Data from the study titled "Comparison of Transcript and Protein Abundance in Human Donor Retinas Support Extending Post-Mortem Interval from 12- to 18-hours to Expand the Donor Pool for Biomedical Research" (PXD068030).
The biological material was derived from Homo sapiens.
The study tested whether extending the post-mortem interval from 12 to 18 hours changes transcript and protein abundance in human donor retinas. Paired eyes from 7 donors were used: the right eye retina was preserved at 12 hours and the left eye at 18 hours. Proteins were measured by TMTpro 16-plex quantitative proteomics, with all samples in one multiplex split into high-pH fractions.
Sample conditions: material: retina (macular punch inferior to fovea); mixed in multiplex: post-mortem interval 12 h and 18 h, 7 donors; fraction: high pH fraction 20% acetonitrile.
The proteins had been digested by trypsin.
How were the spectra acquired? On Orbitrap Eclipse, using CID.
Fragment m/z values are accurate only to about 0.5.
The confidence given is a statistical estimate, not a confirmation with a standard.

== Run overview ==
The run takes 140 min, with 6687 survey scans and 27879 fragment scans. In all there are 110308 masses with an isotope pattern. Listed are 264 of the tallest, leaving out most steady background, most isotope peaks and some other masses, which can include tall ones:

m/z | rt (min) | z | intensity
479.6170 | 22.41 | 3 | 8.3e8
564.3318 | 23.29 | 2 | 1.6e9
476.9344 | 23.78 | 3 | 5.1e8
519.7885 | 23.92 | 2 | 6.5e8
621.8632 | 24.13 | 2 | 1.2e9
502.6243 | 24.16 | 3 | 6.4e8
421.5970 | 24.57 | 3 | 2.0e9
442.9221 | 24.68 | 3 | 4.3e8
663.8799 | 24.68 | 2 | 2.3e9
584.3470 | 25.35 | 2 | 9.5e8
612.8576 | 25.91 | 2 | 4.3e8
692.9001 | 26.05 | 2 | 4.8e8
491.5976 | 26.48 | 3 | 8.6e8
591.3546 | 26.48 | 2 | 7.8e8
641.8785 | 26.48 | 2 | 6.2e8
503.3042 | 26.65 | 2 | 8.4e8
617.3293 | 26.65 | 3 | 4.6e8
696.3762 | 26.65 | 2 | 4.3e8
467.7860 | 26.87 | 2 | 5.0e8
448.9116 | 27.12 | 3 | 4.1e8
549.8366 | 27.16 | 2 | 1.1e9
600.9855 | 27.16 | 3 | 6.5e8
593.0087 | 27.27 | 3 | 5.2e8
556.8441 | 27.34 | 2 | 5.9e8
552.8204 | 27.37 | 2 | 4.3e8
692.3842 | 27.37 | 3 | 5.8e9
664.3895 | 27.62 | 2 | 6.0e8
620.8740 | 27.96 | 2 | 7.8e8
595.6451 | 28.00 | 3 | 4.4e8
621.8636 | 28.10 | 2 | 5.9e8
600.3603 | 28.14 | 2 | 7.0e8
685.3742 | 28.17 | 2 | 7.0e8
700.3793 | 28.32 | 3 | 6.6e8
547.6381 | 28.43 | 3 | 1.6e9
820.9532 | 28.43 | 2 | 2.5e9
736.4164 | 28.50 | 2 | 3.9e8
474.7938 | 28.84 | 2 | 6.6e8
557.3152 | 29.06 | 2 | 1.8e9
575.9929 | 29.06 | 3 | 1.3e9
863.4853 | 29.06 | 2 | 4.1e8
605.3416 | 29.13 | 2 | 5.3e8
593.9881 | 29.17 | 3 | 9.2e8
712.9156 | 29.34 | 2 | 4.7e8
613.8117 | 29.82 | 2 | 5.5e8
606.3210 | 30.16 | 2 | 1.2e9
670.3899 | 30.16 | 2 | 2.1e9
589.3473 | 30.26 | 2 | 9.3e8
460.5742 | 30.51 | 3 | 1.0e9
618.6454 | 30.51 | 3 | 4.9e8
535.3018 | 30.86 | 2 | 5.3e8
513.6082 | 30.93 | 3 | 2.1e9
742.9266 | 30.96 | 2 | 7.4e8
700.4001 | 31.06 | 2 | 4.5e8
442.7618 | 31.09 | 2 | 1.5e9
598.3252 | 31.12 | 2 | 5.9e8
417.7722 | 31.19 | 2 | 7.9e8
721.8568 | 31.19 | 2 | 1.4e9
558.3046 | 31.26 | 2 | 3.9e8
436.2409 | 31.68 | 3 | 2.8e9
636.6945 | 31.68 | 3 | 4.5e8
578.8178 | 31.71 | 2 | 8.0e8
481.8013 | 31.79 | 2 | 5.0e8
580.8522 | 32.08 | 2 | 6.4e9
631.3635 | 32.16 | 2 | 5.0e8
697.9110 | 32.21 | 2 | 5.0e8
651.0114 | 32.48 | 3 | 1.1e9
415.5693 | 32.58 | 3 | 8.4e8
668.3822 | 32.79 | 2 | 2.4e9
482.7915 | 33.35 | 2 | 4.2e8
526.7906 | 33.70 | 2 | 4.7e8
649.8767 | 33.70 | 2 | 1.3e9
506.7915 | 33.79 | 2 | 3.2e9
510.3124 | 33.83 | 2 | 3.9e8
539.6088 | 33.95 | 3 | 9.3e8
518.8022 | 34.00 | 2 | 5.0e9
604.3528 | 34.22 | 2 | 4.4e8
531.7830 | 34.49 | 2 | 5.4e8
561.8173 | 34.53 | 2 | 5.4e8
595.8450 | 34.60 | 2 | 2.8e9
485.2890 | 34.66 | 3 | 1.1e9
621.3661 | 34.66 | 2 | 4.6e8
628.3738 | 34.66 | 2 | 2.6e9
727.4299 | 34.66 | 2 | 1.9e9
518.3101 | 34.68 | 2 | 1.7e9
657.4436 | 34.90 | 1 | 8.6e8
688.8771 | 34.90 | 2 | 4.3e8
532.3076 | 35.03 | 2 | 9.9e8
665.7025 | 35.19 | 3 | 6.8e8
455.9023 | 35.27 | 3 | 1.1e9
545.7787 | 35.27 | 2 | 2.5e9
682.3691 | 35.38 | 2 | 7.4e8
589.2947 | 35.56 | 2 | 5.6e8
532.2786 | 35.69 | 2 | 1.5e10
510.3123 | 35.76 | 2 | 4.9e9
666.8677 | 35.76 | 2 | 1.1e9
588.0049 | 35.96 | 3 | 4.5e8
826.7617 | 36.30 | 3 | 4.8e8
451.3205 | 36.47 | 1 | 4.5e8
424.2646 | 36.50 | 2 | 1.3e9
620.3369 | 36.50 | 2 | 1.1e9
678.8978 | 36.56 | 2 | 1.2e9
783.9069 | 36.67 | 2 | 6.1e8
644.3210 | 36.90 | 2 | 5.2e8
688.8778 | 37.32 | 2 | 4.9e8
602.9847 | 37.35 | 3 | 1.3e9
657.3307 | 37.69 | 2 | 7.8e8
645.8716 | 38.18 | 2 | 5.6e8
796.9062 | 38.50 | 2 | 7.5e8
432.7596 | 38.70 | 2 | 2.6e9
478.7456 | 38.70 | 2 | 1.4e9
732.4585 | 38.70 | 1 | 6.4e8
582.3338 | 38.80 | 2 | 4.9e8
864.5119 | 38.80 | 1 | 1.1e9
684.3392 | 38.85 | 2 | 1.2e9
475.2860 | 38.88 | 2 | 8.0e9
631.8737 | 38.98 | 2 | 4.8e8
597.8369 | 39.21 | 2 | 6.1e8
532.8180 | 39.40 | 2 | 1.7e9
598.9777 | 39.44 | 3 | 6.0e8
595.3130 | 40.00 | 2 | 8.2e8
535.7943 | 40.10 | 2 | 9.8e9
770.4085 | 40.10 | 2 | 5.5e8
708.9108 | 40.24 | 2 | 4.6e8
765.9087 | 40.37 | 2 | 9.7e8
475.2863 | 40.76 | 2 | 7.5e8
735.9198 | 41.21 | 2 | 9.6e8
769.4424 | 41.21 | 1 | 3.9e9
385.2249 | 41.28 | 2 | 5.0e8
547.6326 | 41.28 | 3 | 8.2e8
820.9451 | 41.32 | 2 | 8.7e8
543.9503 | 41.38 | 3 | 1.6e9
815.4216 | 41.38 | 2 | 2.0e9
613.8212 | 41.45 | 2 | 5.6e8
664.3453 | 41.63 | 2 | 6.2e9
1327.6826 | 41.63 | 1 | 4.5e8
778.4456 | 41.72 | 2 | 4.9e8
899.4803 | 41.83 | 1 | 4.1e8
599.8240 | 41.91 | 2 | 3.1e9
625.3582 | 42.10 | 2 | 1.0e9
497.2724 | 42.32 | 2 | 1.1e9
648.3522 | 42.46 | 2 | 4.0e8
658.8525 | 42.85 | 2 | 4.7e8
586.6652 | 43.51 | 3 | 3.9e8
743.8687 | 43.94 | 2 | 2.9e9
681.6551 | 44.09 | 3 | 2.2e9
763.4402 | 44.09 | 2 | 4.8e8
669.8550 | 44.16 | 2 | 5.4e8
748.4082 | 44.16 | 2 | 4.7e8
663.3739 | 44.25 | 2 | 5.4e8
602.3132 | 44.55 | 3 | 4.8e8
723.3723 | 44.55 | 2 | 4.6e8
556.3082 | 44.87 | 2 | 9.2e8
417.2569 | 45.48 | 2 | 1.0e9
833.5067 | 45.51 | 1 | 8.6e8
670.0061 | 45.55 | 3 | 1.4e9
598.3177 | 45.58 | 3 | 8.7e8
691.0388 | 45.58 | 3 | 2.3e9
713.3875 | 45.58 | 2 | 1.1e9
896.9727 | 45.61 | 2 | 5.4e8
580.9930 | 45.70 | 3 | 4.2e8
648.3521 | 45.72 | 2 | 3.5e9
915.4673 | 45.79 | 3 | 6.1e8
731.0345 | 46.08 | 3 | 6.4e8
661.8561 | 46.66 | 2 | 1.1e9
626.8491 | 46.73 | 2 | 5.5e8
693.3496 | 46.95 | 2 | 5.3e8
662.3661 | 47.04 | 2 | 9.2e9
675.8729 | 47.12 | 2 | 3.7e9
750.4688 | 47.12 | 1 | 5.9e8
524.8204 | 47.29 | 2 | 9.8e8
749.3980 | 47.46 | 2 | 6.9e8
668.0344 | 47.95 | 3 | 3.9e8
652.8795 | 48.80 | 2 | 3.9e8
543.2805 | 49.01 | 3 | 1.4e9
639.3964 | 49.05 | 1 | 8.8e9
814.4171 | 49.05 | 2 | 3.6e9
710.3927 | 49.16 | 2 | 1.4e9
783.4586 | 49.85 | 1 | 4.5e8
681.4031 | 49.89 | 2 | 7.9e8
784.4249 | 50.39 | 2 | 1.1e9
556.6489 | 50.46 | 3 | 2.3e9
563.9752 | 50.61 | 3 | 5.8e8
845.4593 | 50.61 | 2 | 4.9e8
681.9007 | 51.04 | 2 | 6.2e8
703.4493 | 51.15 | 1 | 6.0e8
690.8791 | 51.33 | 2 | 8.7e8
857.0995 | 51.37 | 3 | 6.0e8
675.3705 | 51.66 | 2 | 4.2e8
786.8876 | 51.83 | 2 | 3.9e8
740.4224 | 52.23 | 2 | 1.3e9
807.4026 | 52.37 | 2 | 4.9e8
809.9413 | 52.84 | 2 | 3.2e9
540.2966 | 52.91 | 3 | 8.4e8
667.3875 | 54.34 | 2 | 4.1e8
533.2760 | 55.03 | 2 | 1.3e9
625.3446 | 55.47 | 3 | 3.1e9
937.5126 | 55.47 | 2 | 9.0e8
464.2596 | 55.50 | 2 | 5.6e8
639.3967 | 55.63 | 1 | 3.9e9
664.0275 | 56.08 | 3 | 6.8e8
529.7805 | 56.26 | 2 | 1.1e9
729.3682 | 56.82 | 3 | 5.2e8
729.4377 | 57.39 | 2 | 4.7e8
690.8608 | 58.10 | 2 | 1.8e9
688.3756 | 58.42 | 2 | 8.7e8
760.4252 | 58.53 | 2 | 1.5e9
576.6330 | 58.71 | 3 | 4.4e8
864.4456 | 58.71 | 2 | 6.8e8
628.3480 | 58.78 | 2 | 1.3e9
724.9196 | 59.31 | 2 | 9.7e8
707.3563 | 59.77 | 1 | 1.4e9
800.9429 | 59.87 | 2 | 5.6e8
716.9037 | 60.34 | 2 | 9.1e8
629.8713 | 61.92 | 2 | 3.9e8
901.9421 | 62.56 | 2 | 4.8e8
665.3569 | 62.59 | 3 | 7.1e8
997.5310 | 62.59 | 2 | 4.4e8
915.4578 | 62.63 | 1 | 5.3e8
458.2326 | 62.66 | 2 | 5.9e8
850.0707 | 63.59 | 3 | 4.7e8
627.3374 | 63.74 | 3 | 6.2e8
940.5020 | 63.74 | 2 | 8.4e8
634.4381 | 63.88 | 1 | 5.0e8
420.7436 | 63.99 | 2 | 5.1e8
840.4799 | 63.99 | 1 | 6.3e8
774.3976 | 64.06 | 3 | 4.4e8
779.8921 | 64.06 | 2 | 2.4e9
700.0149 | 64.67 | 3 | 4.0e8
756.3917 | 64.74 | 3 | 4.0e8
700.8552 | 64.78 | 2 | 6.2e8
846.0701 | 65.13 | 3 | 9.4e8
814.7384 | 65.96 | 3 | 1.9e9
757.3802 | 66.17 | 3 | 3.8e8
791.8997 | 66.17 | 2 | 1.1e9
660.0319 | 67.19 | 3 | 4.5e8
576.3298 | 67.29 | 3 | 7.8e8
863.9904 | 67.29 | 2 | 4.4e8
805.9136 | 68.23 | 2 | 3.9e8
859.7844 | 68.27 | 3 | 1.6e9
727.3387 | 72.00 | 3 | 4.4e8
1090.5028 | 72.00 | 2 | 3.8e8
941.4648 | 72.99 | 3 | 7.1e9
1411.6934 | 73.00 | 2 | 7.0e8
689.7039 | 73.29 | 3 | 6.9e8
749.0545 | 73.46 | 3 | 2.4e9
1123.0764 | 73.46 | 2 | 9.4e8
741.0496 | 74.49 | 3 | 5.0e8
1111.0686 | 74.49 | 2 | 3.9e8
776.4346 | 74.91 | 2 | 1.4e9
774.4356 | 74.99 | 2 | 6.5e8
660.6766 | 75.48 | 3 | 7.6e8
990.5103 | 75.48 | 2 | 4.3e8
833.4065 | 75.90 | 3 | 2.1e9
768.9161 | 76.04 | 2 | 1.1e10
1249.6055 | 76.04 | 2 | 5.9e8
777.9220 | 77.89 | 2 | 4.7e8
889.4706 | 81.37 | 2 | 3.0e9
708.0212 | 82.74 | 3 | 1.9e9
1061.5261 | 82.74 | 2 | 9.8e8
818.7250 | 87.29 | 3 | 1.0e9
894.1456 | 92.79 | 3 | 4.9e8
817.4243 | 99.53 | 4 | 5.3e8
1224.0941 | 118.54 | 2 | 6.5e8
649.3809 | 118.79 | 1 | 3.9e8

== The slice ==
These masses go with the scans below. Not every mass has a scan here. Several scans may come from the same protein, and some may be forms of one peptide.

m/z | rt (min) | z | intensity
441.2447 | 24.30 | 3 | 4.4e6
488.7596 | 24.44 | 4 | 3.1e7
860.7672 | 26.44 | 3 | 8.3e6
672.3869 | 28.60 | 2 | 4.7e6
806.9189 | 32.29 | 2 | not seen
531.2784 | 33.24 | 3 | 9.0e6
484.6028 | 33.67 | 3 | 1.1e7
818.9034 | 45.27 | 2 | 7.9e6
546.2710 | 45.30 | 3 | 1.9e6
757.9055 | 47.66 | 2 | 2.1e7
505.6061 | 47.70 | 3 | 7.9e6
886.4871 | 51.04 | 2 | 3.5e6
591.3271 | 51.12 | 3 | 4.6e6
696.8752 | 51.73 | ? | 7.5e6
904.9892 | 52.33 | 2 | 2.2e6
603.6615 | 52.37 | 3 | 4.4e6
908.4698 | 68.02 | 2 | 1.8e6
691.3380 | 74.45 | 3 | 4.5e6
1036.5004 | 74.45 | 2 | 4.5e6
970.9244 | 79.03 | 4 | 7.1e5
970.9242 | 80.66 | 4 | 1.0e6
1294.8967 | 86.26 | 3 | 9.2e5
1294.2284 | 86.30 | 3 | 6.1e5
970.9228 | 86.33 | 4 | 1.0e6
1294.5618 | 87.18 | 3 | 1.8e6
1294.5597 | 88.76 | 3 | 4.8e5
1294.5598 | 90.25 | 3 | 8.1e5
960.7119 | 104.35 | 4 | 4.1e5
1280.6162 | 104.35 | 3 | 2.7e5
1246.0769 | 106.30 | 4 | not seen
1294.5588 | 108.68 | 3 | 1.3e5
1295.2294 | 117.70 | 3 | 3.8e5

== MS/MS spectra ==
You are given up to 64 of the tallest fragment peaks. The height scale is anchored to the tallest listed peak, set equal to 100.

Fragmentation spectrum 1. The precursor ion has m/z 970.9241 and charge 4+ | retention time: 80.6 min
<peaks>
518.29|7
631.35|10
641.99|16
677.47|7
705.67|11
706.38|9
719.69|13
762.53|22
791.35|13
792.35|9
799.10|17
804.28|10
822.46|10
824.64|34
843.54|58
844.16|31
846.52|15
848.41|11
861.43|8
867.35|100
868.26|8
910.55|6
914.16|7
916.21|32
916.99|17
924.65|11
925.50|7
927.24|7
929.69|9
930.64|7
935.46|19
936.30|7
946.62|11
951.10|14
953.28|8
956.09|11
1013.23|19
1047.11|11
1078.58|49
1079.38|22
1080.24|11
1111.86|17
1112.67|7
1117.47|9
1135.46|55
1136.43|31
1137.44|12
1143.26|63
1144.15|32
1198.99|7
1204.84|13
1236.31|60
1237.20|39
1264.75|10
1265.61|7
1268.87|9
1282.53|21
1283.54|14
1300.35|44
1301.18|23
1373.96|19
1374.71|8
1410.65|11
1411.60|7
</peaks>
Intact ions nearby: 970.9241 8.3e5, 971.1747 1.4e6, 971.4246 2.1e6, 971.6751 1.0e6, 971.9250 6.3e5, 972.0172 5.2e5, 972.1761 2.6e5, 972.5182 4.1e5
Leading candidate: (+304.21)-NVEM(+15.99)VEGDQGQMC(+57.02)INMEWGAFGDNGC(+57.02)LDDIR
Confidence: very low
Alternatives: (+304.21)-NVEMVEGDQGQM(+15.99)C(+57.02)INMEWGAFGDNGC(+57.02)LDDIR (very low); (+304.21)-NVEMVEGDQGQMC(+57.02)INM(+15.99)EWGAFGDNGC(+57.02)LDDIR (very low)
Ion assignments, taking the likeliest candidate:
- y5, 631.35
- y6, 791.35
- y7, 848.41
- y10-NH3, 1117.47
- b17²⁺, 1143.26
- b18²⁺, 1236.31
- b20²⁺, 1300.35
- b21²⁺, 1373.96

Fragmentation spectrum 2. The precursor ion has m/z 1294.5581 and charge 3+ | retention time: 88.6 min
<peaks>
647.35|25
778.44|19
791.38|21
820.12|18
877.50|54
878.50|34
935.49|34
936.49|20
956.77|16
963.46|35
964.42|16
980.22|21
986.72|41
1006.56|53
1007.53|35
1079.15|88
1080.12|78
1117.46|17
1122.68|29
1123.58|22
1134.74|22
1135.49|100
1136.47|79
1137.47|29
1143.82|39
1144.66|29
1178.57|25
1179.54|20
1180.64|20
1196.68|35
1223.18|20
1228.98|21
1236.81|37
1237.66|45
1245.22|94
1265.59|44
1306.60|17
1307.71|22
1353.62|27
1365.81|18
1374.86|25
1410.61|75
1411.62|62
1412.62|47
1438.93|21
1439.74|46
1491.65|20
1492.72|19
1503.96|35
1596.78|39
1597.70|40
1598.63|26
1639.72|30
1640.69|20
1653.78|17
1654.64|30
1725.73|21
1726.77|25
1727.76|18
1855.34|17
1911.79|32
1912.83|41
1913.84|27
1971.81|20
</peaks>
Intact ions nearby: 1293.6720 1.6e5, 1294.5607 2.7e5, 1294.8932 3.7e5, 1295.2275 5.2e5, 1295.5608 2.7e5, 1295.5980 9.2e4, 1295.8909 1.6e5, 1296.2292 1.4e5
Leading candidate: (+304.21)-NVEMVEGDQGQM(+15.99)C(+57.02)INMEWGAFGDN(+0.98)GC(+57.02)LDDIR
Confidence: fairly high
Ion assignments:
- b3, 647.35
- b4, 778.44
- y6, 791.38
- b12²⁺, 820.12
- b5, 877.50
- b5 M+1, 878.50
- y8, 963.46
- y8 M+1, 964.42
- b6, 1006.56
- b6 M+1, 1007.53
- b16²⁺, 1079.15
- y10-H2O, 1117.46
- y19²⁺, 1122.68
- b17-H2O²⁺, 1134.74
- y10, 1135.49
- y10 M+1, 1136.47
- b17²⁺, 1143.82
- b8, 1178.57
- b8 M+1, 1179.54
- b18²⁺, 1236.81
- b9, 1306.60
- y12, 1353.62
- y13, 1410.61
- y13 M+1, 1411.62
- y25²⁺, 1438.93
- b11, 1491.65
- b11 M+1, 1492.72
- y14, 1596.78
- y14 M+1, 1597.70
- y15, 1725.73
- y15 M+1, 1726.77
- b14, 1911.79
- b14 M+1, 1912.83

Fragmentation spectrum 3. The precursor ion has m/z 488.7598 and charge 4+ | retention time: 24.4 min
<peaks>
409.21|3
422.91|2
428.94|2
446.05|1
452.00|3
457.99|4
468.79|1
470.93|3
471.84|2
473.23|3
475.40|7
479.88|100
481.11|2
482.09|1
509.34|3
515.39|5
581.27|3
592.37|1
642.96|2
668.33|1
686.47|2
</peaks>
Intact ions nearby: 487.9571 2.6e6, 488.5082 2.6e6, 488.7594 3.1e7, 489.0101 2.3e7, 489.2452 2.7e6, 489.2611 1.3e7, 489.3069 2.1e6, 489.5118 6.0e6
Leading candidate: VAHSDK(+304.21)PGSTSTASFR
Confidence: high
Ion assignments:
- y3, 409.21
- y4, 479.88
- y5, 581.27
- b10²⁺, 642.96

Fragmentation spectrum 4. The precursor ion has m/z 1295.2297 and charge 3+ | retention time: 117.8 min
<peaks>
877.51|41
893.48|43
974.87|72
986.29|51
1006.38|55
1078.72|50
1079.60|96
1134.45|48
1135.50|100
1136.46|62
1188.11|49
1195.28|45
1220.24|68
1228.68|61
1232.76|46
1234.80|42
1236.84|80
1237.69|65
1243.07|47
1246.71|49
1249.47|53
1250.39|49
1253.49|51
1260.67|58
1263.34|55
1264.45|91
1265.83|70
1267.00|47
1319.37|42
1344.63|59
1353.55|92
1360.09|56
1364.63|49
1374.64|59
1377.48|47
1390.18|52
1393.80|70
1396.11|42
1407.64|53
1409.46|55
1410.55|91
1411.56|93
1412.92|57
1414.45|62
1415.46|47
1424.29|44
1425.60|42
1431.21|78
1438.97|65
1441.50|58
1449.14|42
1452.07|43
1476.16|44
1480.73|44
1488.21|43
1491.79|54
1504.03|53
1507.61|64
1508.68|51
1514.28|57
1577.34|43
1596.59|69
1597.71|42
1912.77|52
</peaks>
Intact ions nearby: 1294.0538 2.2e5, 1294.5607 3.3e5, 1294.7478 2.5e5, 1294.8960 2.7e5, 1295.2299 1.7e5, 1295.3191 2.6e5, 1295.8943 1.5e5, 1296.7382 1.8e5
Leading candidate: (+304.21)-NVEMVEGDQGQM(+15.99)C(+57.02)INMEWGAFGDN(+0.98)GC(+57.02)LDDIR picked at isotope +2
Confidence: very low
Alternatives: (+304.21)-NVEMVEGDQGQMC(+57.02)INM(+15.99)EWGAFGDNGC(+57.02)LDDIR picked at isotope +3 (very low); (+304.21)-NVEMVEGDQGQM(+15.99)C(+57.02)INMEWGAFGDNGC(+57.02)LDDIR picked at isotope +3 (very low)
Ion assignments, taking the likeliest candidate:
- b5, 877.51
- y17²⁺, 986.29
- b6, 1006.38
- y10, 1135.50
- y10 M+1, 1136.46
- b18²⁺, 1236.84
- y12, 1353.55
- y13, 1410.55
- y13 M+1, 1411.56
- y25²⁺, 1438.97
- b11, 1491.79
- y14, 1596.59
- y14 M+1, 1597.71

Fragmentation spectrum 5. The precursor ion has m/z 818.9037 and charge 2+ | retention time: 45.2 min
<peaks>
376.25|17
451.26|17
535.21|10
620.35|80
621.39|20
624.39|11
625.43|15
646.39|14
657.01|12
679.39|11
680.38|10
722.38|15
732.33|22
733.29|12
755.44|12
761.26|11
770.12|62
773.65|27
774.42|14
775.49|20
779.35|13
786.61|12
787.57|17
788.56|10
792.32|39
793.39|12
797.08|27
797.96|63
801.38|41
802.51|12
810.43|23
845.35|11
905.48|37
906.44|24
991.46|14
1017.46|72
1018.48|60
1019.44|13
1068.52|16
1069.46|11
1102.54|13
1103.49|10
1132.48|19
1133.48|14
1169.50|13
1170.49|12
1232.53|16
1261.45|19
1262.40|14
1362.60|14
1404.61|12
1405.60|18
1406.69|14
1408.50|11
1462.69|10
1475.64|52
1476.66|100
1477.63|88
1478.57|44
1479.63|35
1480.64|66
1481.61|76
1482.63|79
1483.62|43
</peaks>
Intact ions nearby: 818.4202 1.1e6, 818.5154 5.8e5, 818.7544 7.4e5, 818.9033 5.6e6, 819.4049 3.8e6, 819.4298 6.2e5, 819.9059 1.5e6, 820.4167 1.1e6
Leading candidate: (+304.21)-AEDTAIYYC(+57.02)AR
Confidence: high
Ion assignments:
- b1, 376.25
- b3, 620.35
- b3 M+1, 621.39
- y5, 732.33
- y5 M+1, 733.29
- b5, 792.32
- b5 M+1, 793.39
- y6, 845.35
- b6, 905.48
- b6 M+1, 906.44
- y8, 1017.46
- b7, 1068.52
- b7 M+1, 1069.46
- y9, 1132.48
- y9 M+1, 1133.48
- y10, 1261.45
- y10 M+1, 1262.40
- b10, 1462.69

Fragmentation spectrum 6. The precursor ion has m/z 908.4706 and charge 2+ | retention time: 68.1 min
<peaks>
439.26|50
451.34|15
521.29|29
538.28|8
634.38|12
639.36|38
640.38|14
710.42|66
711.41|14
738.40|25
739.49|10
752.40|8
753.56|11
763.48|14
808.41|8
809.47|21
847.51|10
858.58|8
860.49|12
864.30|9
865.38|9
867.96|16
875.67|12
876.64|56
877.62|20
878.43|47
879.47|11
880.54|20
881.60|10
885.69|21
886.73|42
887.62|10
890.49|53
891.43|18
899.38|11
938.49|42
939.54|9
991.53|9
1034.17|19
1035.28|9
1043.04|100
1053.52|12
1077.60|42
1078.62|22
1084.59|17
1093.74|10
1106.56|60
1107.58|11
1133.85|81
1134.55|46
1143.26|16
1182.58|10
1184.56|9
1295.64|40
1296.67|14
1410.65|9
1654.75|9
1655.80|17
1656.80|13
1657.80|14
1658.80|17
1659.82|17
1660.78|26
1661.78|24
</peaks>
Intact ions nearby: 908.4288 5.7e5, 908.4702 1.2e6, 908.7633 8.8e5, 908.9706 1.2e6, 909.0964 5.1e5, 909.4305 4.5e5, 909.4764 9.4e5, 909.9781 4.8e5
Leading candidate: (+304.21)-TDIEDLDLYATSR
Confidence: high
Ion assignments:
- b2, 521.29
- b3, 634.38
- y11-H2O²⁺, 639.36
- y6, 710.42
- y6 M+1, 711.41
- b4, 763.48
- y7-NH3, 808.41
- b5-H2O, 860.49
- b5, 878.43
- b5 M+1, 879.47
- p-H2O²⁺, 899.38
- y8, 938.49
- y8 M+1, 939.54
- b6, 991.53
- y9, 1053.52
- b7, 1106.56
- b7 M+1, 1107.58
- y10, 1182.58
- y11, 1295.64
- y11 M+1, 1296.67
- y12, 1410.65

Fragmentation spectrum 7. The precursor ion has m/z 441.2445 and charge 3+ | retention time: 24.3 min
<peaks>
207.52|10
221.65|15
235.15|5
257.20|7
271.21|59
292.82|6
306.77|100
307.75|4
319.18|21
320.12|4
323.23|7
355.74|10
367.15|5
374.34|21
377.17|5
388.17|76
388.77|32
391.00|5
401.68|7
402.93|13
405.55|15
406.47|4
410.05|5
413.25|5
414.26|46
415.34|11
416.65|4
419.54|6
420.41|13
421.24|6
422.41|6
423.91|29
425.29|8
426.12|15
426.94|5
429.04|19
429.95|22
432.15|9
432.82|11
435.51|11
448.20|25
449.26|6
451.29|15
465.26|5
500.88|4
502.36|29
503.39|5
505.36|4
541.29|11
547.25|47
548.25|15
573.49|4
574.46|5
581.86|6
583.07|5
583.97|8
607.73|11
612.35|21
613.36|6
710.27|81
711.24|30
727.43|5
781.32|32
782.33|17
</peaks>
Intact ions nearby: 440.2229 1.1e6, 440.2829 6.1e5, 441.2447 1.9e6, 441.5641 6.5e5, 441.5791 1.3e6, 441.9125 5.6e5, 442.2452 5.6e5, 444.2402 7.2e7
Leading candidate: (+304.21)-HVAYVEGSR
Confidence: high
Ion assignments:
- b1²⁺, 221.65
- b2²⁺, 271.21
- b3²⁺, 306.77
- y3, 319.18
- y6²⁺, 355.74
- b4²⁺, 388.17
- a1, 414.26
- p-H2O³⁺, 435.51
- y4, 448.20
- y4 M+1, 449.26
- b6²⁺, 502.36
- b2, 541.29
- y5, 547.25
- y5 M+1, 548.25
- b8²⁺, 574.46
- b3, 612.35
- b3 M+1, 613.36
- y6, 710.27
- y6 M+1, 711.24
- y7, 781.32
- y7 M+1, 782.33

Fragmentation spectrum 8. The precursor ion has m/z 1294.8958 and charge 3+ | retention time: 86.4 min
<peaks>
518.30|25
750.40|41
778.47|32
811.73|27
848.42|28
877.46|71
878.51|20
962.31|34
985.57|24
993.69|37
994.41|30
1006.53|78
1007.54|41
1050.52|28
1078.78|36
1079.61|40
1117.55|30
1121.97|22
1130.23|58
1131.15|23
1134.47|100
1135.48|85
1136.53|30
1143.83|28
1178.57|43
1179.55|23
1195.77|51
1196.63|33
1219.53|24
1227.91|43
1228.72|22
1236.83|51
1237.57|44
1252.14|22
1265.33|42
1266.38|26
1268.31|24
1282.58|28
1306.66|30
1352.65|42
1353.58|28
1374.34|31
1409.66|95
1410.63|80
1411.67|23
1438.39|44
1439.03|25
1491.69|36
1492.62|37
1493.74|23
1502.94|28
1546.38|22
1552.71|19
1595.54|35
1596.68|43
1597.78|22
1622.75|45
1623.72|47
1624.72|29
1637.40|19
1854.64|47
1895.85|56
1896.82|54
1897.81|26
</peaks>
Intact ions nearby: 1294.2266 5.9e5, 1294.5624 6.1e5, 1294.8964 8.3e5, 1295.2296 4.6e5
Leading candidate: (+304.21)-NVEMVEGDQGQMC(+57.02)INM(+15.99)EWGAFGDN(+0.98)GC(+57.02)LDDIR picked at isotope +1
Confidence: medium
Alternatives: (+304.21)-NVEMVEGDQGQMC(+57.02)IN(+0.98)M(+15.99)EWGAFGDNGC(+57.02)LDDIR picked at isotope +1 (very low); (+304.21)-NVEMVEGDQGQMC(+57.02)INM(+15.99)EWGAFGDNGC(+57.02)LDDIR picked at isotope +2 (very low)
Ion assignments, taking the likeliest candidate:
- y4 or b2, 518.30
- b4, 778.47
- y7, 848.42
- b5, 877.46
- b5 M+1, 878.51
- y17²⁺, 993.69
- b6, 1006.53
- b6 M+1, 1007.54
- y18²⁺, 1050.52
- b16²⁺, 1078.78
- y19²⁺, 1130.23
- b17-H2O²⁺, 1134.47
- y10, 1135.48
- y10 M+1, 1136.53
- b17²⁺, 1143.83
- b8, 1178.57
- b8 M+1, 1179.55
- y20²⁺, 1195.77
- b18²⁺, 1236.83
- b19²⁺, 1265.33
- y11, 1282.58
- b9, 1306.66
- y23²⁺, 1352.65
- y12, 1353.58
- b21²⁺, 1374.34
- y13, 1410.63
- y13 M+1, 1411.67
- y25²⁺, 1438.39
- b11, 1491.69
- b11 M+1, 1492.62
- y26²⁺, 1502.94
- b25²⁺, 1546.38
- y27²⁺, 1552.71
- y14, 1596.68
- y14 M+1, 1597.78
- b12, 1622.75
- b12 M+1, 1623.72
- b30²⁺, 1854.64
- b14, 1895.85
- b14 M+1, 1896.82

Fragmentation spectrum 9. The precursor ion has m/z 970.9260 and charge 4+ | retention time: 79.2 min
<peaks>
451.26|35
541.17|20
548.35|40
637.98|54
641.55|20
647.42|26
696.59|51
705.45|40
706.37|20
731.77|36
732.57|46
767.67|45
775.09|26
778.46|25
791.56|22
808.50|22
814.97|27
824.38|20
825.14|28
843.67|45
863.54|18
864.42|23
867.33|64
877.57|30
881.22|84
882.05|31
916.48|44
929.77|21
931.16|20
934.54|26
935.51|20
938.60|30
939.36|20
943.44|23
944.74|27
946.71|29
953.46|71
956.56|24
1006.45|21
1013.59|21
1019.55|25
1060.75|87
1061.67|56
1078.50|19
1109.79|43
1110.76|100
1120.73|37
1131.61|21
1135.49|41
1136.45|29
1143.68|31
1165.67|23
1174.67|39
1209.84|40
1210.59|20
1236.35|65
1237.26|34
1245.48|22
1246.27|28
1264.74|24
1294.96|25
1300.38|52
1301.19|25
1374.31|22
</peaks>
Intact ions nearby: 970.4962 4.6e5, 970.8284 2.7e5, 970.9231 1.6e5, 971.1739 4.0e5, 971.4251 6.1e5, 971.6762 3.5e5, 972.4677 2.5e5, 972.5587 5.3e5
Against scan 2, this peptide measures about 0.98 Da lighter. The peaks in common include that scan's b3, b4, b5, b6, b17²⁺, b18²⁺ and y6.
Leading candidate: (+304.21)-NVEMVEGDQGQM(+15.99)C(+57.02)INMEWGAFGDNGC(+57.02)LDDIR
Confidence: low
Alternatives: (+304.21)-NVEMVEGDQGQMC(+57.02)INM(+15.99)EWGAFGDNGC(+57.02)LDDIR (very low)
Ion assignments, taking the likeliest candidate:
- y11²⁺, 641.55
- b3, 647.42
- y13²⁺, 705.45
- b4, 778.46
- y6, 791.56
- b5, 877.57
- b6, 1006.45
- b15²⁺, 1013.59
- b17²⁺, 1143.68
- b18²⁺, 1236.35
- b20²⁺, 1300.38
- b21²⁺, 1374.31

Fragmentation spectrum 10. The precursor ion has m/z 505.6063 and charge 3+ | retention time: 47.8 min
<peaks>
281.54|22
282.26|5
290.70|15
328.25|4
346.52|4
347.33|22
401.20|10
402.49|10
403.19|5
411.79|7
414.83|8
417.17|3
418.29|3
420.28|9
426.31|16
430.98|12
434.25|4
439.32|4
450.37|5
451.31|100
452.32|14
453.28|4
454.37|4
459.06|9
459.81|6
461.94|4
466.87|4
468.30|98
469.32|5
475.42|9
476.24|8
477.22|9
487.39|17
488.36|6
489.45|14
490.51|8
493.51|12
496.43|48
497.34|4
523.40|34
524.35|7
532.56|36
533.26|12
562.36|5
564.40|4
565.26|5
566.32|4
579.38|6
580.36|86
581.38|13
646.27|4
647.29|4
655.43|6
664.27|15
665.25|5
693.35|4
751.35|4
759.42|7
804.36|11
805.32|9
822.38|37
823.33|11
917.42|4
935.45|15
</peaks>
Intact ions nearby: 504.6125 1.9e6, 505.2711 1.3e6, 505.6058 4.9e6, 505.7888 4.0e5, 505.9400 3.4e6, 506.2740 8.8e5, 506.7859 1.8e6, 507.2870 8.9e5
Leading candidate: FNTSDVSAIEK(+304.21)
Confidence: high
Ion assignments:
- y2²⁺, 290.70
- y3²⁺, 347.33
- b8²⁺, 411.79
- y5²⁺, 426.31
- y1-NH3, 434.25
- y1, 451.31
- y1 M+1, 452.32
- b9²⁺, 468.30
- b10²⁺, 532.56
- y2-H2O, 562.36
- b5, 565.26
- y2, 580.36
- y2 M+1, 581.38
- b6-H2O, 646.27
- b6-NH3, 647.29
- b6, 664.27
- b6 M+1, 665.25
- y3, 693.35
- b7, 751.35
- b8-H2O, 804.36
- b8, 822.38
- b8 M+1, 823.33
- b9-H2O, 917.42
- b9, 935.45

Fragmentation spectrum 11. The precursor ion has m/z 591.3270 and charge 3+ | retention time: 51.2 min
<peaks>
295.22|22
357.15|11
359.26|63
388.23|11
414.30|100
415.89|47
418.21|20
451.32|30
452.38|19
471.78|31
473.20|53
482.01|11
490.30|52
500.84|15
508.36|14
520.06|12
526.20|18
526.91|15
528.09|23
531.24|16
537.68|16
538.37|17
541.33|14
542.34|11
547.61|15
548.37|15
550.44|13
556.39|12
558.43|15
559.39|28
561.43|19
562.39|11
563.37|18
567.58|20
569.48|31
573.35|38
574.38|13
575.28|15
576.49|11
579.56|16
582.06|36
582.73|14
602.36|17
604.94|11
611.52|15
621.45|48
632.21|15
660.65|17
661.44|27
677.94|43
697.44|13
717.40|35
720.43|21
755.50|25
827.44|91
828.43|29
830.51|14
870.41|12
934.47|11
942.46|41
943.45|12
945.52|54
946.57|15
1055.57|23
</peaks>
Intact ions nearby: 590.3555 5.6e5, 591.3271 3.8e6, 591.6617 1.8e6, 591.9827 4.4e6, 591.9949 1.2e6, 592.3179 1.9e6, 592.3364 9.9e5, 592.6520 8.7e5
Leading candidate: (+304.21)-GQVQLDPQALQDR
Confidence: high
Ion assignments:
- y7²⁺, 414.30
- y3, 418.21
- y8²⁺, 471.78
- b6²⁺, 473.20
- b2, 490.30
- y4, 531.24
- a3, 561.43
- y5, 602.36
- b9²⁺, 621.45
- b10²⁺, 677.94
- b4, 717.40
- y7, 827.44
- y7 M+1, 828.43
- b5, 830.51
- y8, 942.46
- y8 M+1, 943.45
- b6, 945.52
- b6 M+1, 946.57
- y9, 1055.57

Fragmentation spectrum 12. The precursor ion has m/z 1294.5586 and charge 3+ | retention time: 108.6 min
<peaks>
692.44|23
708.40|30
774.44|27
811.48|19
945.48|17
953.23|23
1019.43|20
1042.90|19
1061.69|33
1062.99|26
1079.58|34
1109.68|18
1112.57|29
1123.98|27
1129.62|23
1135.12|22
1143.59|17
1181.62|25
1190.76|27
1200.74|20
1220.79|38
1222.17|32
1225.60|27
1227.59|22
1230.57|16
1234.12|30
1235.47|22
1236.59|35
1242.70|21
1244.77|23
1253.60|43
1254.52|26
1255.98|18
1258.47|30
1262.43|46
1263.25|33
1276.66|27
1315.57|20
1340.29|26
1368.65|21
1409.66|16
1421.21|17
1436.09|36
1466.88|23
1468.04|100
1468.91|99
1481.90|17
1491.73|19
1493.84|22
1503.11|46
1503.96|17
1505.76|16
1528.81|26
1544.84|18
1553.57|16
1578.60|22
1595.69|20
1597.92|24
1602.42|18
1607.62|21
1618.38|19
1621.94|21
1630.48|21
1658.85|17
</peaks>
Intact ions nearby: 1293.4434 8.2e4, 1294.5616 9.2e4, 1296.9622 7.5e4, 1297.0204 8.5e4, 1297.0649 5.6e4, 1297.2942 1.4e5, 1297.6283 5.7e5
Leading candidate: (+304.21)-NVEMVEGDQGQMC(+57.02)IN(+0.98)M(+15.99)EWGAFGDNGC(+57.02)LDDIR
Confidence: very low
Alternatives: (+304.21)-NVEMVEGDQGQM(+15.99)C(+57.02)IN(+0.98)MEWGAFGDNGC(+57.02)LDDIR (very low); (+304.21)-NVEMVEGDQGQM(+15.99)C(+57.02)INMEWGAFGDN(+0.98)GC(+57.02)LDDIR (very low); (+304.21)-NVEM(+15.99)VEGDQGQMC(+57.02)IN(+0.98)MEWGAFGDNGC(+57.02)LDDIR (very low)
Ion assignments, taking the likeliest candidate:
- y6-NH3, 774.44
- y8-NH3, 945.48
- b16²⁺, 1079.58
- b17-H2O²⁺, 1135.12
- y13, 1409.66
- b11, 1491.73
- y26²⁺, 1503.11
- y14-NH3, 1578.60
- y14, 1595.69
- y28²⁺, 1618.38

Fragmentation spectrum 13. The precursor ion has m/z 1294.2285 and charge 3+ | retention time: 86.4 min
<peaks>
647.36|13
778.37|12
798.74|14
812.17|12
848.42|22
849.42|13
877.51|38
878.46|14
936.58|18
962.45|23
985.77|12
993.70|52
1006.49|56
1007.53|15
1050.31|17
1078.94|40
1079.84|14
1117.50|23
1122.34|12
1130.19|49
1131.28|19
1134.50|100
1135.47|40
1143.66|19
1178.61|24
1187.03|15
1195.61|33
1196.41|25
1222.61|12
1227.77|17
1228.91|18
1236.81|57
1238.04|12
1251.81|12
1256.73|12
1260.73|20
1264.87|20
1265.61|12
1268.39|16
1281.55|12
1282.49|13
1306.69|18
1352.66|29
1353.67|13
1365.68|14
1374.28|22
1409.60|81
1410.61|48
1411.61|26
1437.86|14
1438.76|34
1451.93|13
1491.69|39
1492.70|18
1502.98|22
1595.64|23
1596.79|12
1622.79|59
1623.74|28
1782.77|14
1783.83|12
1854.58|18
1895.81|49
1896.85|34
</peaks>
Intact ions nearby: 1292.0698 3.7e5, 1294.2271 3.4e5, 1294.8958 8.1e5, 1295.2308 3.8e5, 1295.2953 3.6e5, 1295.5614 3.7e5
Against scan 2, this peptide measures about 0.99 Da lighter. Shared peaks include that scan's b5, b6, b8, b9, b11, b16²⁺, b17²⁺ and b18²⁺.
Leading candidate: (+304.21)-NVEMVEGDQGQMC(+57.02)INM(+15.99)EWGAFGDNGC(+57.02)LDDIR
Confidence: fairly high
Ion assignments:
- b3, 647.36
- b4, 778.37
- y7, 848.42
- y7 M+1, 849.42
- b5, 877.51
- b5 M+1, 878.46
- y16²⁺, 936.58
- y8, 962.45
- y17²⁺, 993.70
- b6, 1006.49
- b6 M+1, 1007.53
- y18²⁺, 1050.31
- b16²⁺, 1078.94
- y10-NH3, 1117.50
- y19²⁺, 1130.19
- y10, 1134.50
- y10 M+1, 1135.47
- b17²⁺, 1143.66
- b8, 1178.61
- y20²⁺, 1195.61
- b18-H2O²⁺, 1227.77
- b18²⁺, 1236.81
- y11, 1281.55
- b9, 1306.69
- y12, 1352.66
- y12 M+1, 1353.67
- b21²⁺, 1374.28
- y13, 1409.60
- y13 M+1, 1410.61
- b11, 1491.69
- b11 M+1, 1492.70
- y26²⁺, 1502.98
- y14, 1595.64
- y14 M+1, 1596.79
- b12, 1622.79
- b12 M+1, 1623.74
- b13, 1782.77
- b13 M+1, 1783.83
- b14, 1895.81
- b14 M+1, 1896.85

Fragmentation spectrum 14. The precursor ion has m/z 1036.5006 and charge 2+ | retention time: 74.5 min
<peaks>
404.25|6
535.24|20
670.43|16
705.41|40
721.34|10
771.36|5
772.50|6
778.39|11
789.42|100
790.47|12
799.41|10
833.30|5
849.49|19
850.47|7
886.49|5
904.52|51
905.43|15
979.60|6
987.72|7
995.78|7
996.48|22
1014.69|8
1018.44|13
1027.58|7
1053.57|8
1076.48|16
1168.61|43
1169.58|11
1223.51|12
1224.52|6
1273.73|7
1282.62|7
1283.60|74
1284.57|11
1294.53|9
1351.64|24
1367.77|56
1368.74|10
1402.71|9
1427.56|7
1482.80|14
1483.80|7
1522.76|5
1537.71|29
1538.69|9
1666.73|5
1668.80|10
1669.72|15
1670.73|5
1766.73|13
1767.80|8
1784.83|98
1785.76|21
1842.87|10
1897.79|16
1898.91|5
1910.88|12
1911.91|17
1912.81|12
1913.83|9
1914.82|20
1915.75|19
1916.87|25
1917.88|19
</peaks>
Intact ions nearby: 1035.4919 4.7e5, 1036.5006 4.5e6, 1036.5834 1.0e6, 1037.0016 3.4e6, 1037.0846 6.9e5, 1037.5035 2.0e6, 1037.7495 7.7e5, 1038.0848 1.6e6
Leading candidate: (+304.21)-TEWGAFGDDGSLEDIR
Confidence: high
Ion assignments:
- b2, 535.24
- b3, 721.34
- y7-H2O, 771.36
- y7-NH3, 772.50
- b4, 778.39
- y7, 789.42
- y7 M+1, 790.47
- b5, 849.49
- b5 M+1, 850.47
- y8-H2O, 886.49
- y8, 904.52
- y8 M+1, 905.43
- b6-NH3, 979.60
- b6, 996.48
- p-H2O²⁺, 1027.58
- b7, 1053.57
- y10, 1076.48
- b8, 1168.61
- b8 M+1, 1169.58
- y11, 1223.51
- y11 M+1, 1224.52
- b9, 1283.60
- b9 M+1, 1284.57
- y12, 1294.53
- y13, 1351.64
- b11, 1427.56
- b12-H2O, 1522.76
- y14, 1537.71
- y14 M+1, 1538.69
- y15, 1666.73
- b13, 1669.72
- b13 M+1, 1670.73
- b14-H2O, 1766.73
- b14, 1784.83
- b14 M+1, 1785.76
- b15, 1897.79
- b15 M+1, 1898.91

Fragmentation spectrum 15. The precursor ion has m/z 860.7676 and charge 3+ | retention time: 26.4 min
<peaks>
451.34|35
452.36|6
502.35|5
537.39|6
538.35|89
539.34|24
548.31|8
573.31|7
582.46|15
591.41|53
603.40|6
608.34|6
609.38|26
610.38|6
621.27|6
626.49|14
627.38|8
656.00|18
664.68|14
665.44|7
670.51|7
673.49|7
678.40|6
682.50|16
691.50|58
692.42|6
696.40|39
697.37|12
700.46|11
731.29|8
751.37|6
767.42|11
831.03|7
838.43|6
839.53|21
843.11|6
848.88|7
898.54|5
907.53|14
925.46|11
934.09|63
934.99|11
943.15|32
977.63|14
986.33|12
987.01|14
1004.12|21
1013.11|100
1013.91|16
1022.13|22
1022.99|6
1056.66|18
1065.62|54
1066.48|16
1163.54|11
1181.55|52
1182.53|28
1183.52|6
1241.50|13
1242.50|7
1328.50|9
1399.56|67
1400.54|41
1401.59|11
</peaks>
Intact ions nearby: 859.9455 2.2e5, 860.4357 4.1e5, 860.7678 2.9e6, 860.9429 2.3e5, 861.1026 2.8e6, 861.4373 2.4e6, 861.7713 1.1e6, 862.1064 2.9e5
Leading candidate: (+304.21)-SSQGSSSSTQSAPSETASASK(+304.21)
Confidence: high
Ion assignments:
- y1, 451.34
- y1 M+1, 452.36
- y2, 538.35
- y2 M+1, 539.34
- y9²⁺, 591.41
- y3, 609.38
- y3 M+1, 610.38
- b10²⁺, 621.27
- b11-H2O²⁺, 656.00
- b11²⁺, 664.68
- y11²⁺, 670.51
- y4-H2O, 678.40
- b12-H2O²⁺, 691.50
- y4, 696.40
- y4 M+1, 697.37
- b12²⁺, 700.46
- b5, 751.37
- y5, 767.42
- b6, 838.43
- b16-H2O²⁺, 898.54
- b16²⁺, 907.53
- b7, 925.46
- b17-H2O²⁺, 934.09
- b17²⁺, 943.15
- b18-H2O²⁺, 977.63
- b18²⁺, 986.33
- b19-H2O²⁺, 1013.11
- b19²⁺, 1022.13
- b20-H2O²⁺, 1056.66
- b20²⁺, 1065.62
- y9-H2O, 1163.54
- y9, 1181.55
- y9 M+1, 1182.53
- b10, 1241.50
- b10 M+1, 1242.50
- b11, 1328.50
- b12, 1399.56
- b12 M+1, 1400.54

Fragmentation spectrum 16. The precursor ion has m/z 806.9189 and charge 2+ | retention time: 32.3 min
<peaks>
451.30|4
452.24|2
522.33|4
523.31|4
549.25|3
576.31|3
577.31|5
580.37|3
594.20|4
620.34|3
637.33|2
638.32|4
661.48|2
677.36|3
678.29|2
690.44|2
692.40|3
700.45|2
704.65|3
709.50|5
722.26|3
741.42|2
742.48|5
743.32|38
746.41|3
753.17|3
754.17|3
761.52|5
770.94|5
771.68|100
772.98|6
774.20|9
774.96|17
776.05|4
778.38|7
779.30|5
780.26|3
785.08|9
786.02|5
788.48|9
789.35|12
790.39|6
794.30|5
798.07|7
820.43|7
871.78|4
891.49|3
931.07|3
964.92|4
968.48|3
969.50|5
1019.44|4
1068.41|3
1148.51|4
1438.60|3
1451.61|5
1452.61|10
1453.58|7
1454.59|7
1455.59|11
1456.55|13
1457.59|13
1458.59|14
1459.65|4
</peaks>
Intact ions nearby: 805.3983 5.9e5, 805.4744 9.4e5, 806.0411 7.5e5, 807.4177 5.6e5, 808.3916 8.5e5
Leading candidate: (+304.21)-C(+57.02)EQSTSATLGVR
Confidence: fairly high
Ion assignments:
- b2-H2O, 576.31
- b2, 594.20
- b3, 722.26
- y9, 891.49
- a6, 969.50
- y10, 1019.44
- b7, 1068.41
- y11, 1148.51
- b11, 1438.60

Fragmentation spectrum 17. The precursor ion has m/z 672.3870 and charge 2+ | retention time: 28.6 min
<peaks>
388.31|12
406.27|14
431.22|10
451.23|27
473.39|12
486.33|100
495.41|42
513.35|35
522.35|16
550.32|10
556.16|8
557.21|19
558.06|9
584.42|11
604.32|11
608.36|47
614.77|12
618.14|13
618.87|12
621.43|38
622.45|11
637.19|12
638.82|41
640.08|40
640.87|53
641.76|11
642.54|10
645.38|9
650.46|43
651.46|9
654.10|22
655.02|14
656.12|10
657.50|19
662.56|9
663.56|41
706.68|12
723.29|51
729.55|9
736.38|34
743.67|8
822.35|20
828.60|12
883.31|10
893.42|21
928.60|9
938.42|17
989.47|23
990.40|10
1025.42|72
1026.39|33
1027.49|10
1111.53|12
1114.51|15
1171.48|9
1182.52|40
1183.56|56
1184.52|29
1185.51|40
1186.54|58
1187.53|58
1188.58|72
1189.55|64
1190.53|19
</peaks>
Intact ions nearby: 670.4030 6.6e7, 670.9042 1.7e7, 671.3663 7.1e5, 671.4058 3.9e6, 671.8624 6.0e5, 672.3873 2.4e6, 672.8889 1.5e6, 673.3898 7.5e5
Leading candidate: (+304.21)-TSDDVAK(+304.21)
Confidence: high
Ion assignments:
- b1, 406.27
- y1, 451.23
- y2, 522.35
- y3-NH3, 604.32
- b3, 608.36
- y3, 621.43
- y3 M+1, 622.45
- p-H2O²⁺, 663.56
- b4, 723.29
- y4, 736.38
- b5, 822.35
- b6, 893.42
- y6, 938.42

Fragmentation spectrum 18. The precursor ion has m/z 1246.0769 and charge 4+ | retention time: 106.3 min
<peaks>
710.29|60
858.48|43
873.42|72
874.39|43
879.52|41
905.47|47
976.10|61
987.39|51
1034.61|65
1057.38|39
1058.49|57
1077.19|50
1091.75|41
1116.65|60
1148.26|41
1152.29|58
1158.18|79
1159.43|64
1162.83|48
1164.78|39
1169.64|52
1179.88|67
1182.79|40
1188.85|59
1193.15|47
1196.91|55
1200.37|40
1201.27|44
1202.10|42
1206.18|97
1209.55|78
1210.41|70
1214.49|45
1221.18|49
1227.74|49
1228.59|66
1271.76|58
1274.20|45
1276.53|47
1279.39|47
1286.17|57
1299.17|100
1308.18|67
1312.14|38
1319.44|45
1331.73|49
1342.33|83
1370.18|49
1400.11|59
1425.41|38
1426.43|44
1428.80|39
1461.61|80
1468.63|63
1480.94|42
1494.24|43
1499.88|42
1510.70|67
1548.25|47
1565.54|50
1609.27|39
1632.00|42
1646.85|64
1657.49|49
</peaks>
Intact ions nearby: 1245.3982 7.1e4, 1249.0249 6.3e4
Leading candidate: unidentified

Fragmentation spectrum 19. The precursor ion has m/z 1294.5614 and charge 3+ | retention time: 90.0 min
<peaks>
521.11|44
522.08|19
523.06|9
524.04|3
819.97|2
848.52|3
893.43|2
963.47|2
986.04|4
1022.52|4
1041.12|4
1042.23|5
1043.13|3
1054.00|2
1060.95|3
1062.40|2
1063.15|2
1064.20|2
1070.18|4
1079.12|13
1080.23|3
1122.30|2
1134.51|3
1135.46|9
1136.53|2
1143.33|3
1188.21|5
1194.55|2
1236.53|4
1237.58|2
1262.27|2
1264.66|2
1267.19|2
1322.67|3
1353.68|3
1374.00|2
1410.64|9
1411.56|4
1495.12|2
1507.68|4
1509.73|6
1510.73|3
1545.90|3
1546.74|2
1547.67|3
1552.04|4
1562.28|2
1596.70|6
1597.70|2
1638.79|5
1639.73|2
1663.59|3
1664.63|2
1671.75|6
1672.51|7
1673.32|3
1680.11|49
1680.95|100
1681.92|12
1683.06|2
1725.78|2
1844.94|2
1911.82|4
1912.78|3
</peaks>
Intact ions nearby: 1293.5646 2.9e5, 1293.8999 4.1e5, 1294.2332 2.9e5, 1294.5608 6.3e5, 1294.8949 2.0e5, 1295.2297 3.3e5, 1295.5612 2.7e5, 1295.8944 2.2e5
The same precursor as scan 2. A modification may sit on another residue here, which would move the fragments between the two sites. Shared peaks include that scan's b16²⁺, b18²⁺, y8, y10, y12, y13, y14 and y15.
Leading candidate: (+304.21)-NVEM(+15.99)VEGDQGQMC(+57.02)INMEWGAFGDN(+0.98)GC(+57.02)LDDIR
Confidence: fairly high
Ion assignments:
- y7, 848.52
- b5, 893.43
- y8, 963.47
- y17²⁺, 986.04
- b6, 1022.52
- b16²⁺, 1079.12
- b17-H2O²⁺, 1134.51
- y10, 1135.46
- y10 M+1, 1136.53
- y20²⁺, 1188.21
- b8, 1194.55
- b18²⁺, 1236.53
- b9, 1322.67
- y12, 1353.68
- y13, 1410.64
- y13 M+1, 1411.56
- y26²⁺, 1495.12
- b11, 1507.68
- y14, 1596.70
- y14 M+1, 1597.70
- b12, 1638.79
- b12 M+1, 1639.73
- y15, 1725.78
- b14, 1911.82
- b14 M+1, 1912.78

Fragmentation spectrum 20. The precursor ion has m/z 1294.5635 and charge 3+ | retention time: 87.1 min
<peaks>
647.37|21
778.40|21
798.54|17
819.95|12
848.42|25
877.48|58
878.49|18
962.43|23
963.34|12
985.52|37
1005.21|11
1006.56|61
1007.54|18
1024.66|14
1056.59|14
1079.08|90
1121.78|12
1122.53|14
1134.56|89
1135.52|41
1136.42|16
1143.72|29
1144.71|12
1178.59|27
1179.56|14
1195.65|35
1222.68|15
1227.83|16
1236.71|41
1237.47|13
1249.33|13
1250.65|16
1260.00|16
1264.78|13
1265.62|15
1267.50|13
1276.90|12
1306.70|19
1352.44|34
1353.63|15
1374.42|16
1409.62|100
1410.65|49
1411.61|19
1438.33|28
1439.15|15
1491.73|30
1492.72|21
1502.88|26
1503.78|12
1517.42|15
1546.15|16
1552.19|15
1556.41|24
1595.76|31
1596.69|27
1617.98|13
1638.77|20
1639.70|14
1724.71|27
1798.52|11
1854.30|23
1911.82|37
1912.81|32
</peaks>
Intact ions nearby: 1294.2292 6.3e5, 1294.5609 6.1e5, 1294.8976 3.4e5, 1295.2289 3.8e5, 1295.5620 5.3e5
Leading candidate: (+304.21)-NVEMVEGDQGQM(+15.99)C(+57.02)INMEWGAFGDNGC(+57.02)LDDIR picked at isotope +1
Confidence: medium
Alternatives: (+304.21)-NVEMVEGDQGQM(+15.99)C(+57.02)INMEWGAFGDN(+0.98)GC(+57.02)LDDIR (very low); (+304.21)-NVEMVEGDQGQMC(+57.02)INM(+15.99)EWGAFGDNGC(+57.02)LDDIR picked at isotope +1 (very low)
Ion assignments, taking the likeliest candidate:
- b3, 647.37
- b4, 778.40
- y14²⁺, 798.54
- y7, 848.42
- b5, 877.48
- b5 M+1, 878.49
- y8, 962.43
- y8 M+1, 963.34
- y17²⁺, 985.52
- b6, 1006.56
- b6 M+1, 1007.54
- b16²⁺, 1079.08
- y10, 1134.56
- y10 M+1, 1135.52
- b17²⁺, 1143.72
- b8, 1178.59
- b8 M+1, 1179.56
- y20²⁺, 1195.65
- b18²⁺, 1236.71
- y21-H2O²⁺, 1250.65
- y21²⁺, 1260.00
- b9, 1306.70
- y23²⁺ or y12, 1352.44
- b21²⁺, 1374.42
- y13, 1409.62
- y13 M+1, 1410.65
- y25²⁺, 1438.33
- b11, 1491.73
- b11 M+1, 1492.72
- y26²⁺, 1502.88
- b24²⁺, 1517.42
- b25²⁺, 1546.15
- y27²⁺, 1552.19
- y14, 1595.76
- y14 M+1, 1596.69
- y28²⁺, 1617.98
- b12, 1638.77
- b12 M+1, 1639.70
- y15, 1724.71
- b14, 1911.82
- b14 M+1, 1912.81

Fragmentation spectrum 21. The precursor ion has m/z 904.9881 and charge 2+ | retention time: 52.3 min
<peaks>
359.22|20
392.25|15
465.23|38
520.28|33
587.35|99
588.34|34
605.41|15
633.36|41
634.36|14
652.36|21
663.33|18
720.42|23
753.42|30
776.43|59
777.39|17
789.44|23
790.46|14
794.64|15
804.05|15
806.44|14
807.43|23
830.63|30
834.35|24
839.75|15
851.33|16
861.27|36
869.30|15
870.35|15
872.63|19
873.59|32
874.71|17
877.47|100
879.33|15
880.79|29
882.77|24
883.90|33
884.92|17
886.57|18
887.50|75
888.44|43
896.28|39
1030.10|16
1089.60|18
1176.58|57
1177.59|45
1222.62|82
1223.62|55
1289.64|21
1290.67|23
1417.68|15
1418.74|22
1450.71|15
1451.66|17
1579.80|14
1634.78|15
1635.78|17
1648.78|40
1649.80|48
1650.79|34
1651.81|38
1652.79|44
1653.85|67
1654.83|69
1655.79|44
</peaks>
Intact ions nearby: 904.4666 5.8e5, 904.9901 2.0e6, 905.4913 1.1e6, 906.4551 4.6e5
Leading candidate: (+304.21)-SQISSVNSDVEALR
Confidence: high
Ion assignments:
- y3, 359.22
- b1, 392.25
- b2, 520.28
- y5, 587.35
- y5 M+1, 588.34
- a3, 605.41
- b3, 633.36
- b3 M+1, 634.36
- b4, 720.42
- y7 or b5-H2O, 789.44
- b5, 807.43
- p-H2O²⁺, 896.28
- y10, 1089.60
- y11, 1176.58
- y11 M+1, 1177.59
- b9, 1222.62
- b9 M+1, 1223.62
- y12, 1289.64
- y13, 1417.68
- b11, 1450.71
- b11 M+1, 1451.66
- b13, 1634.78
- b13 M+1, 1635.78

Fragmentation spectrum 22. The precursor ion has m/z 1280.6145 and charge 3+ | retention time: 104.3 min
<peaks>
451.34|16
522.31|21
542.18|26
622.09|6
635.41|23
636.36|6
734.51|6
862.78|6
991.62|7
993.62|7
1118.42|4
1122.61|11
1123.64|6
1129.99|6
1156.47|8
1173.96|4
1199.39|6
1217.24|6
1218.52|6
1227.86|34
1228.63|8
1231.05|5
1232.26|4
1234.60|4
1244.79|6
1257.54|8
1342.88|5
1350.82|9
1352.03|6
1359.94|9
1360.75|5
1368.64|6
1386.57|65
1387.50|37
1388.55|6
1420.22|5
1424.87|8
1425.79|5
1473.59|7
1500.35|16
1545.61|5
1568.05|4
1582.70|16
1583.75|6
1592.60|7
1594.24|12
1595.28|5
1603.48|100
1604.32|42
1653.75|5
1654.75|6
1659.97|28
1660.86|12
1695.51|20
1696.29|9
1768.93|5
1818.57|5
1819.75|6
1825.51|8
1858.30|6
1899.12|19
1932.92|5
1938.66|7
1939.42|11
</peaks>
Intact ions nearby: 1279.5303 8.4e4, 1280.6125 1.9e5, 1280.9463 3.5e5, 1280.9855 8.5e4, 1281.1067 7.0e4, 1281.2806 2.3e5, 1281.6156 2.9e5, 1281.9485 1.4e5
Leading candidate: (+304.21)-AEDEEDYTEPVADNETDYVEVMEQVLAK(+304.21)
Confidence: high
Ion assignments:
- y1, 451.34
- y2, 522.31
- y3, 635.41
- y3 M+1, 636.36
- y4, 734.51
- y6, 991.62
- y7, 1122.61
- y7 M+1, 1123.64
- b7, 1156.47
- y19²⁺, 1227.86
- b8, 1257.54
- y21²⁺, 1342.88
- y9, 1350.82
- b21²⁺, 1359.94
- b9-H2O, 1368.64
- b9, 1386.57
- b9 M+1, 1387.50
- b11, 1582.70
- b11 M+1, 1583.75
- b25-H2O²⁺, 1594.24
- b25²⁺, 1603.48
- b12, 1653.75
- b12 M+1, 1654.75
- b26²⁺, 1659.97
- b27²⁺, 1695.51

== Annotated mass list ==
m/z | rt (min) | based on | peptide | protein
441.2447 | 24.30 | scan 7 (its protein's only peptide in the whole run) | (+304.21)-HVAYVEGSR | VRK3 (rests on one peptide)
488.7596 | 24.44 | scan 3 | VAHSDK(+304.21)PGSTSTASFR | VAPA
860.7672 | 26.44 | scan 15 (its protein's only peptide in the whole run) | (+304.21)-SSQGSSSSTQSAPSETASASK(+304.21) | ZMYND8 (rests on one peptide)
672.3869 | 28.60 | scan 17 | (+304.21)-TSDDVAK(+304.21) | UNC13C
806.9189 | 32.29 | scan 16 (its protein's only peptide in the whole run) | (+304.21)-C(+57.02)EQSTSATLGVR | IP6K1 (rests on one peptide)
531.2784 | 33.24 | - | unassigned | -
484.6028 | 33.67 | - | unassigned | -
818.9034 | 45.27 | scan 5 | (+304.21)-AEDTAIYYC(+57.02)AR | -
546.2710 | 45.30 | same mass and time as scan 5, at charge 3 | (+304.21)-AEDTAIYYC(+57.02)AR | -
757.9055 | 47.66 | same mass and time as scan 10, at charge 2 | FNTSDVSAIEK(+304.21) | HK1
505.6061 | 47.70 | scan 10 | FNTSDVSAIEK(+304.21) | HK1
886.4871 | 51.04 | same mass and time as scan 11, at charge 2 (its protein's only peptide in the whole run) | (+304.21)-GQVQLDPQALQDR | BCR (rests on one peptide)
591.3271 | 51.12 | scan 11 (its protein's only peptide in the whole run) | (+304.21)-GQVQLDPQALQDR | BCR (rests on one peptide)
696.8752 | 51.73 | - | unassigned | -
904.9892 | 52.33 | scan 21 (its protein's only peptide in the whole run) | (+304.21)-SQISSVNSDVEALR | MPRIP (rests on one peptide)
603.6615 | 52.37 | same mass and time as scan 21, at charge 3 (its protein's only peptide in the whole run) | (+304.21)-SQISSVNSDVEALR | MPRIP (rests on one peptide)
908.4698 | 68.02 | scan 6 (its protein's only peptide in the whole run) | (+304.21)-TDIEDLDLYATSR | MICU3 (rests on one peptide)
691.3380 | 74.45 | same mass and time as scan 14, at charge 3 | (+304.21)-TEWGAFGDDGSLEDIR | HK1
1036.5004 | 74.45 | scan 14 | (+304.21)-TEWGAFGDDGSLEDIR | HK1
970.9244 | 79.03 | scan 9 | (+304.21)-NVEMVEGDQGQM(+15.99)C(+57.02)INMEWGAFGDNGC(+57.02)LDDIR (uncertain) | HK1, if the peptide is right
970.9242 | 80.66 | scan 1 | (+304.21)-NVEM(+15.99)VEGDQGQMC(+57.02)INMEWGAFGDNGC(+57.02)LDDIR (only a guess) | HK1, if the peptide is right
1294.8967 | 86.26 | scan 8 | (+304.21)-NVEMVEGDQGQMC(+57.02)INM(+15.99)EWGAFGDN(+0.98)GC(+57.02)LDDIR picked at isotope +1 (uncertain) | HK1
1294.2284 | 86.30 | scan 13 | (+304.21)-NVEMVEGDQGQMC(+57.02)INM(+15.99)EWGAFGDNGC(+57.02)LDDIR | HK1
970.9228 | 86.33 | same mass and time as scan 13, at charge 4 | (+304.21)-NVEMVEGDQGQMC(+57.02)INM(+15.99)EWGAFGDNGC(+57.02)LDDIR | HK1
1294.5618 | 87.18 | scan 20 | (+304.21)-NVEMVEGDQGQM(+15.99)C(+57.02)INMEWGAFGDNGC(+57.02)LDDIR picked at isotope +1 (modification uncertain) | HK1
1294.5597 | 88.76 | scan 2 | (+304.21)-NVEMVEGDQGQM(+15.99)C(+57.02)INMEWGAFGDN(+0.98)GC(+57.02)LDDIR | HK1
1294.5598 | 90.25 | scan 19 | (+304.21)-NVEM(+15.99)VEGDQGQMC(+57.02)INMEWGAFGDN(+0.98)GC(+57.02)LDDIR | HK1
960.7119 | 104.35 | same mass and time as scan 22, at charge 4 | (+304.21)-AEDEEDYTEPVADNETDYVEVMEQVLAK(+304.21) | UNC13C
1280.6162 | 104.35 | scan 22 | (+304.21)-AEDEEDYTEPVADNETDYVEVMEQVLAK(+304.21) | UNC13C
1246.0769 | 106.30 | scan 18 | unassigned | -
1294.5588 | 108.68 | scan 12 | (+304.21)-NVEMVEGDQGQMC(+57.02)IN(+0.98)M(+15.99)EWGAFGDNGC(+57.02)LDDIR (only a guess) | HK1, if the peptide is right
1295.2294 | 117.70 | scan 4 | (+304.21)-NVEMVEGDQGQM(+15.99)C(+57.02)INMEWGAFGDN(+0.98)GC(+57.02)LDDIR picked at isotope +2 (only a guess) | HK1, if the peptide is right

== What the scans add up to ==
- Scans 2, 8, 10, 13, 14, 19 and 20: 3 peptides of Hexokinase-1 (HK1, P19367). These scans cover residues 259-274, 334-344 and 692-722 of its 917 residues. Scans 1, 4, 9 and 12 may belong here too.
- Scans 17 and 22: 2 peptides of Protein unc-13 homolog C (UNC13C, Q8NB66). These scans cover residues 861-888 and 2192-2198 of its 2214 residues.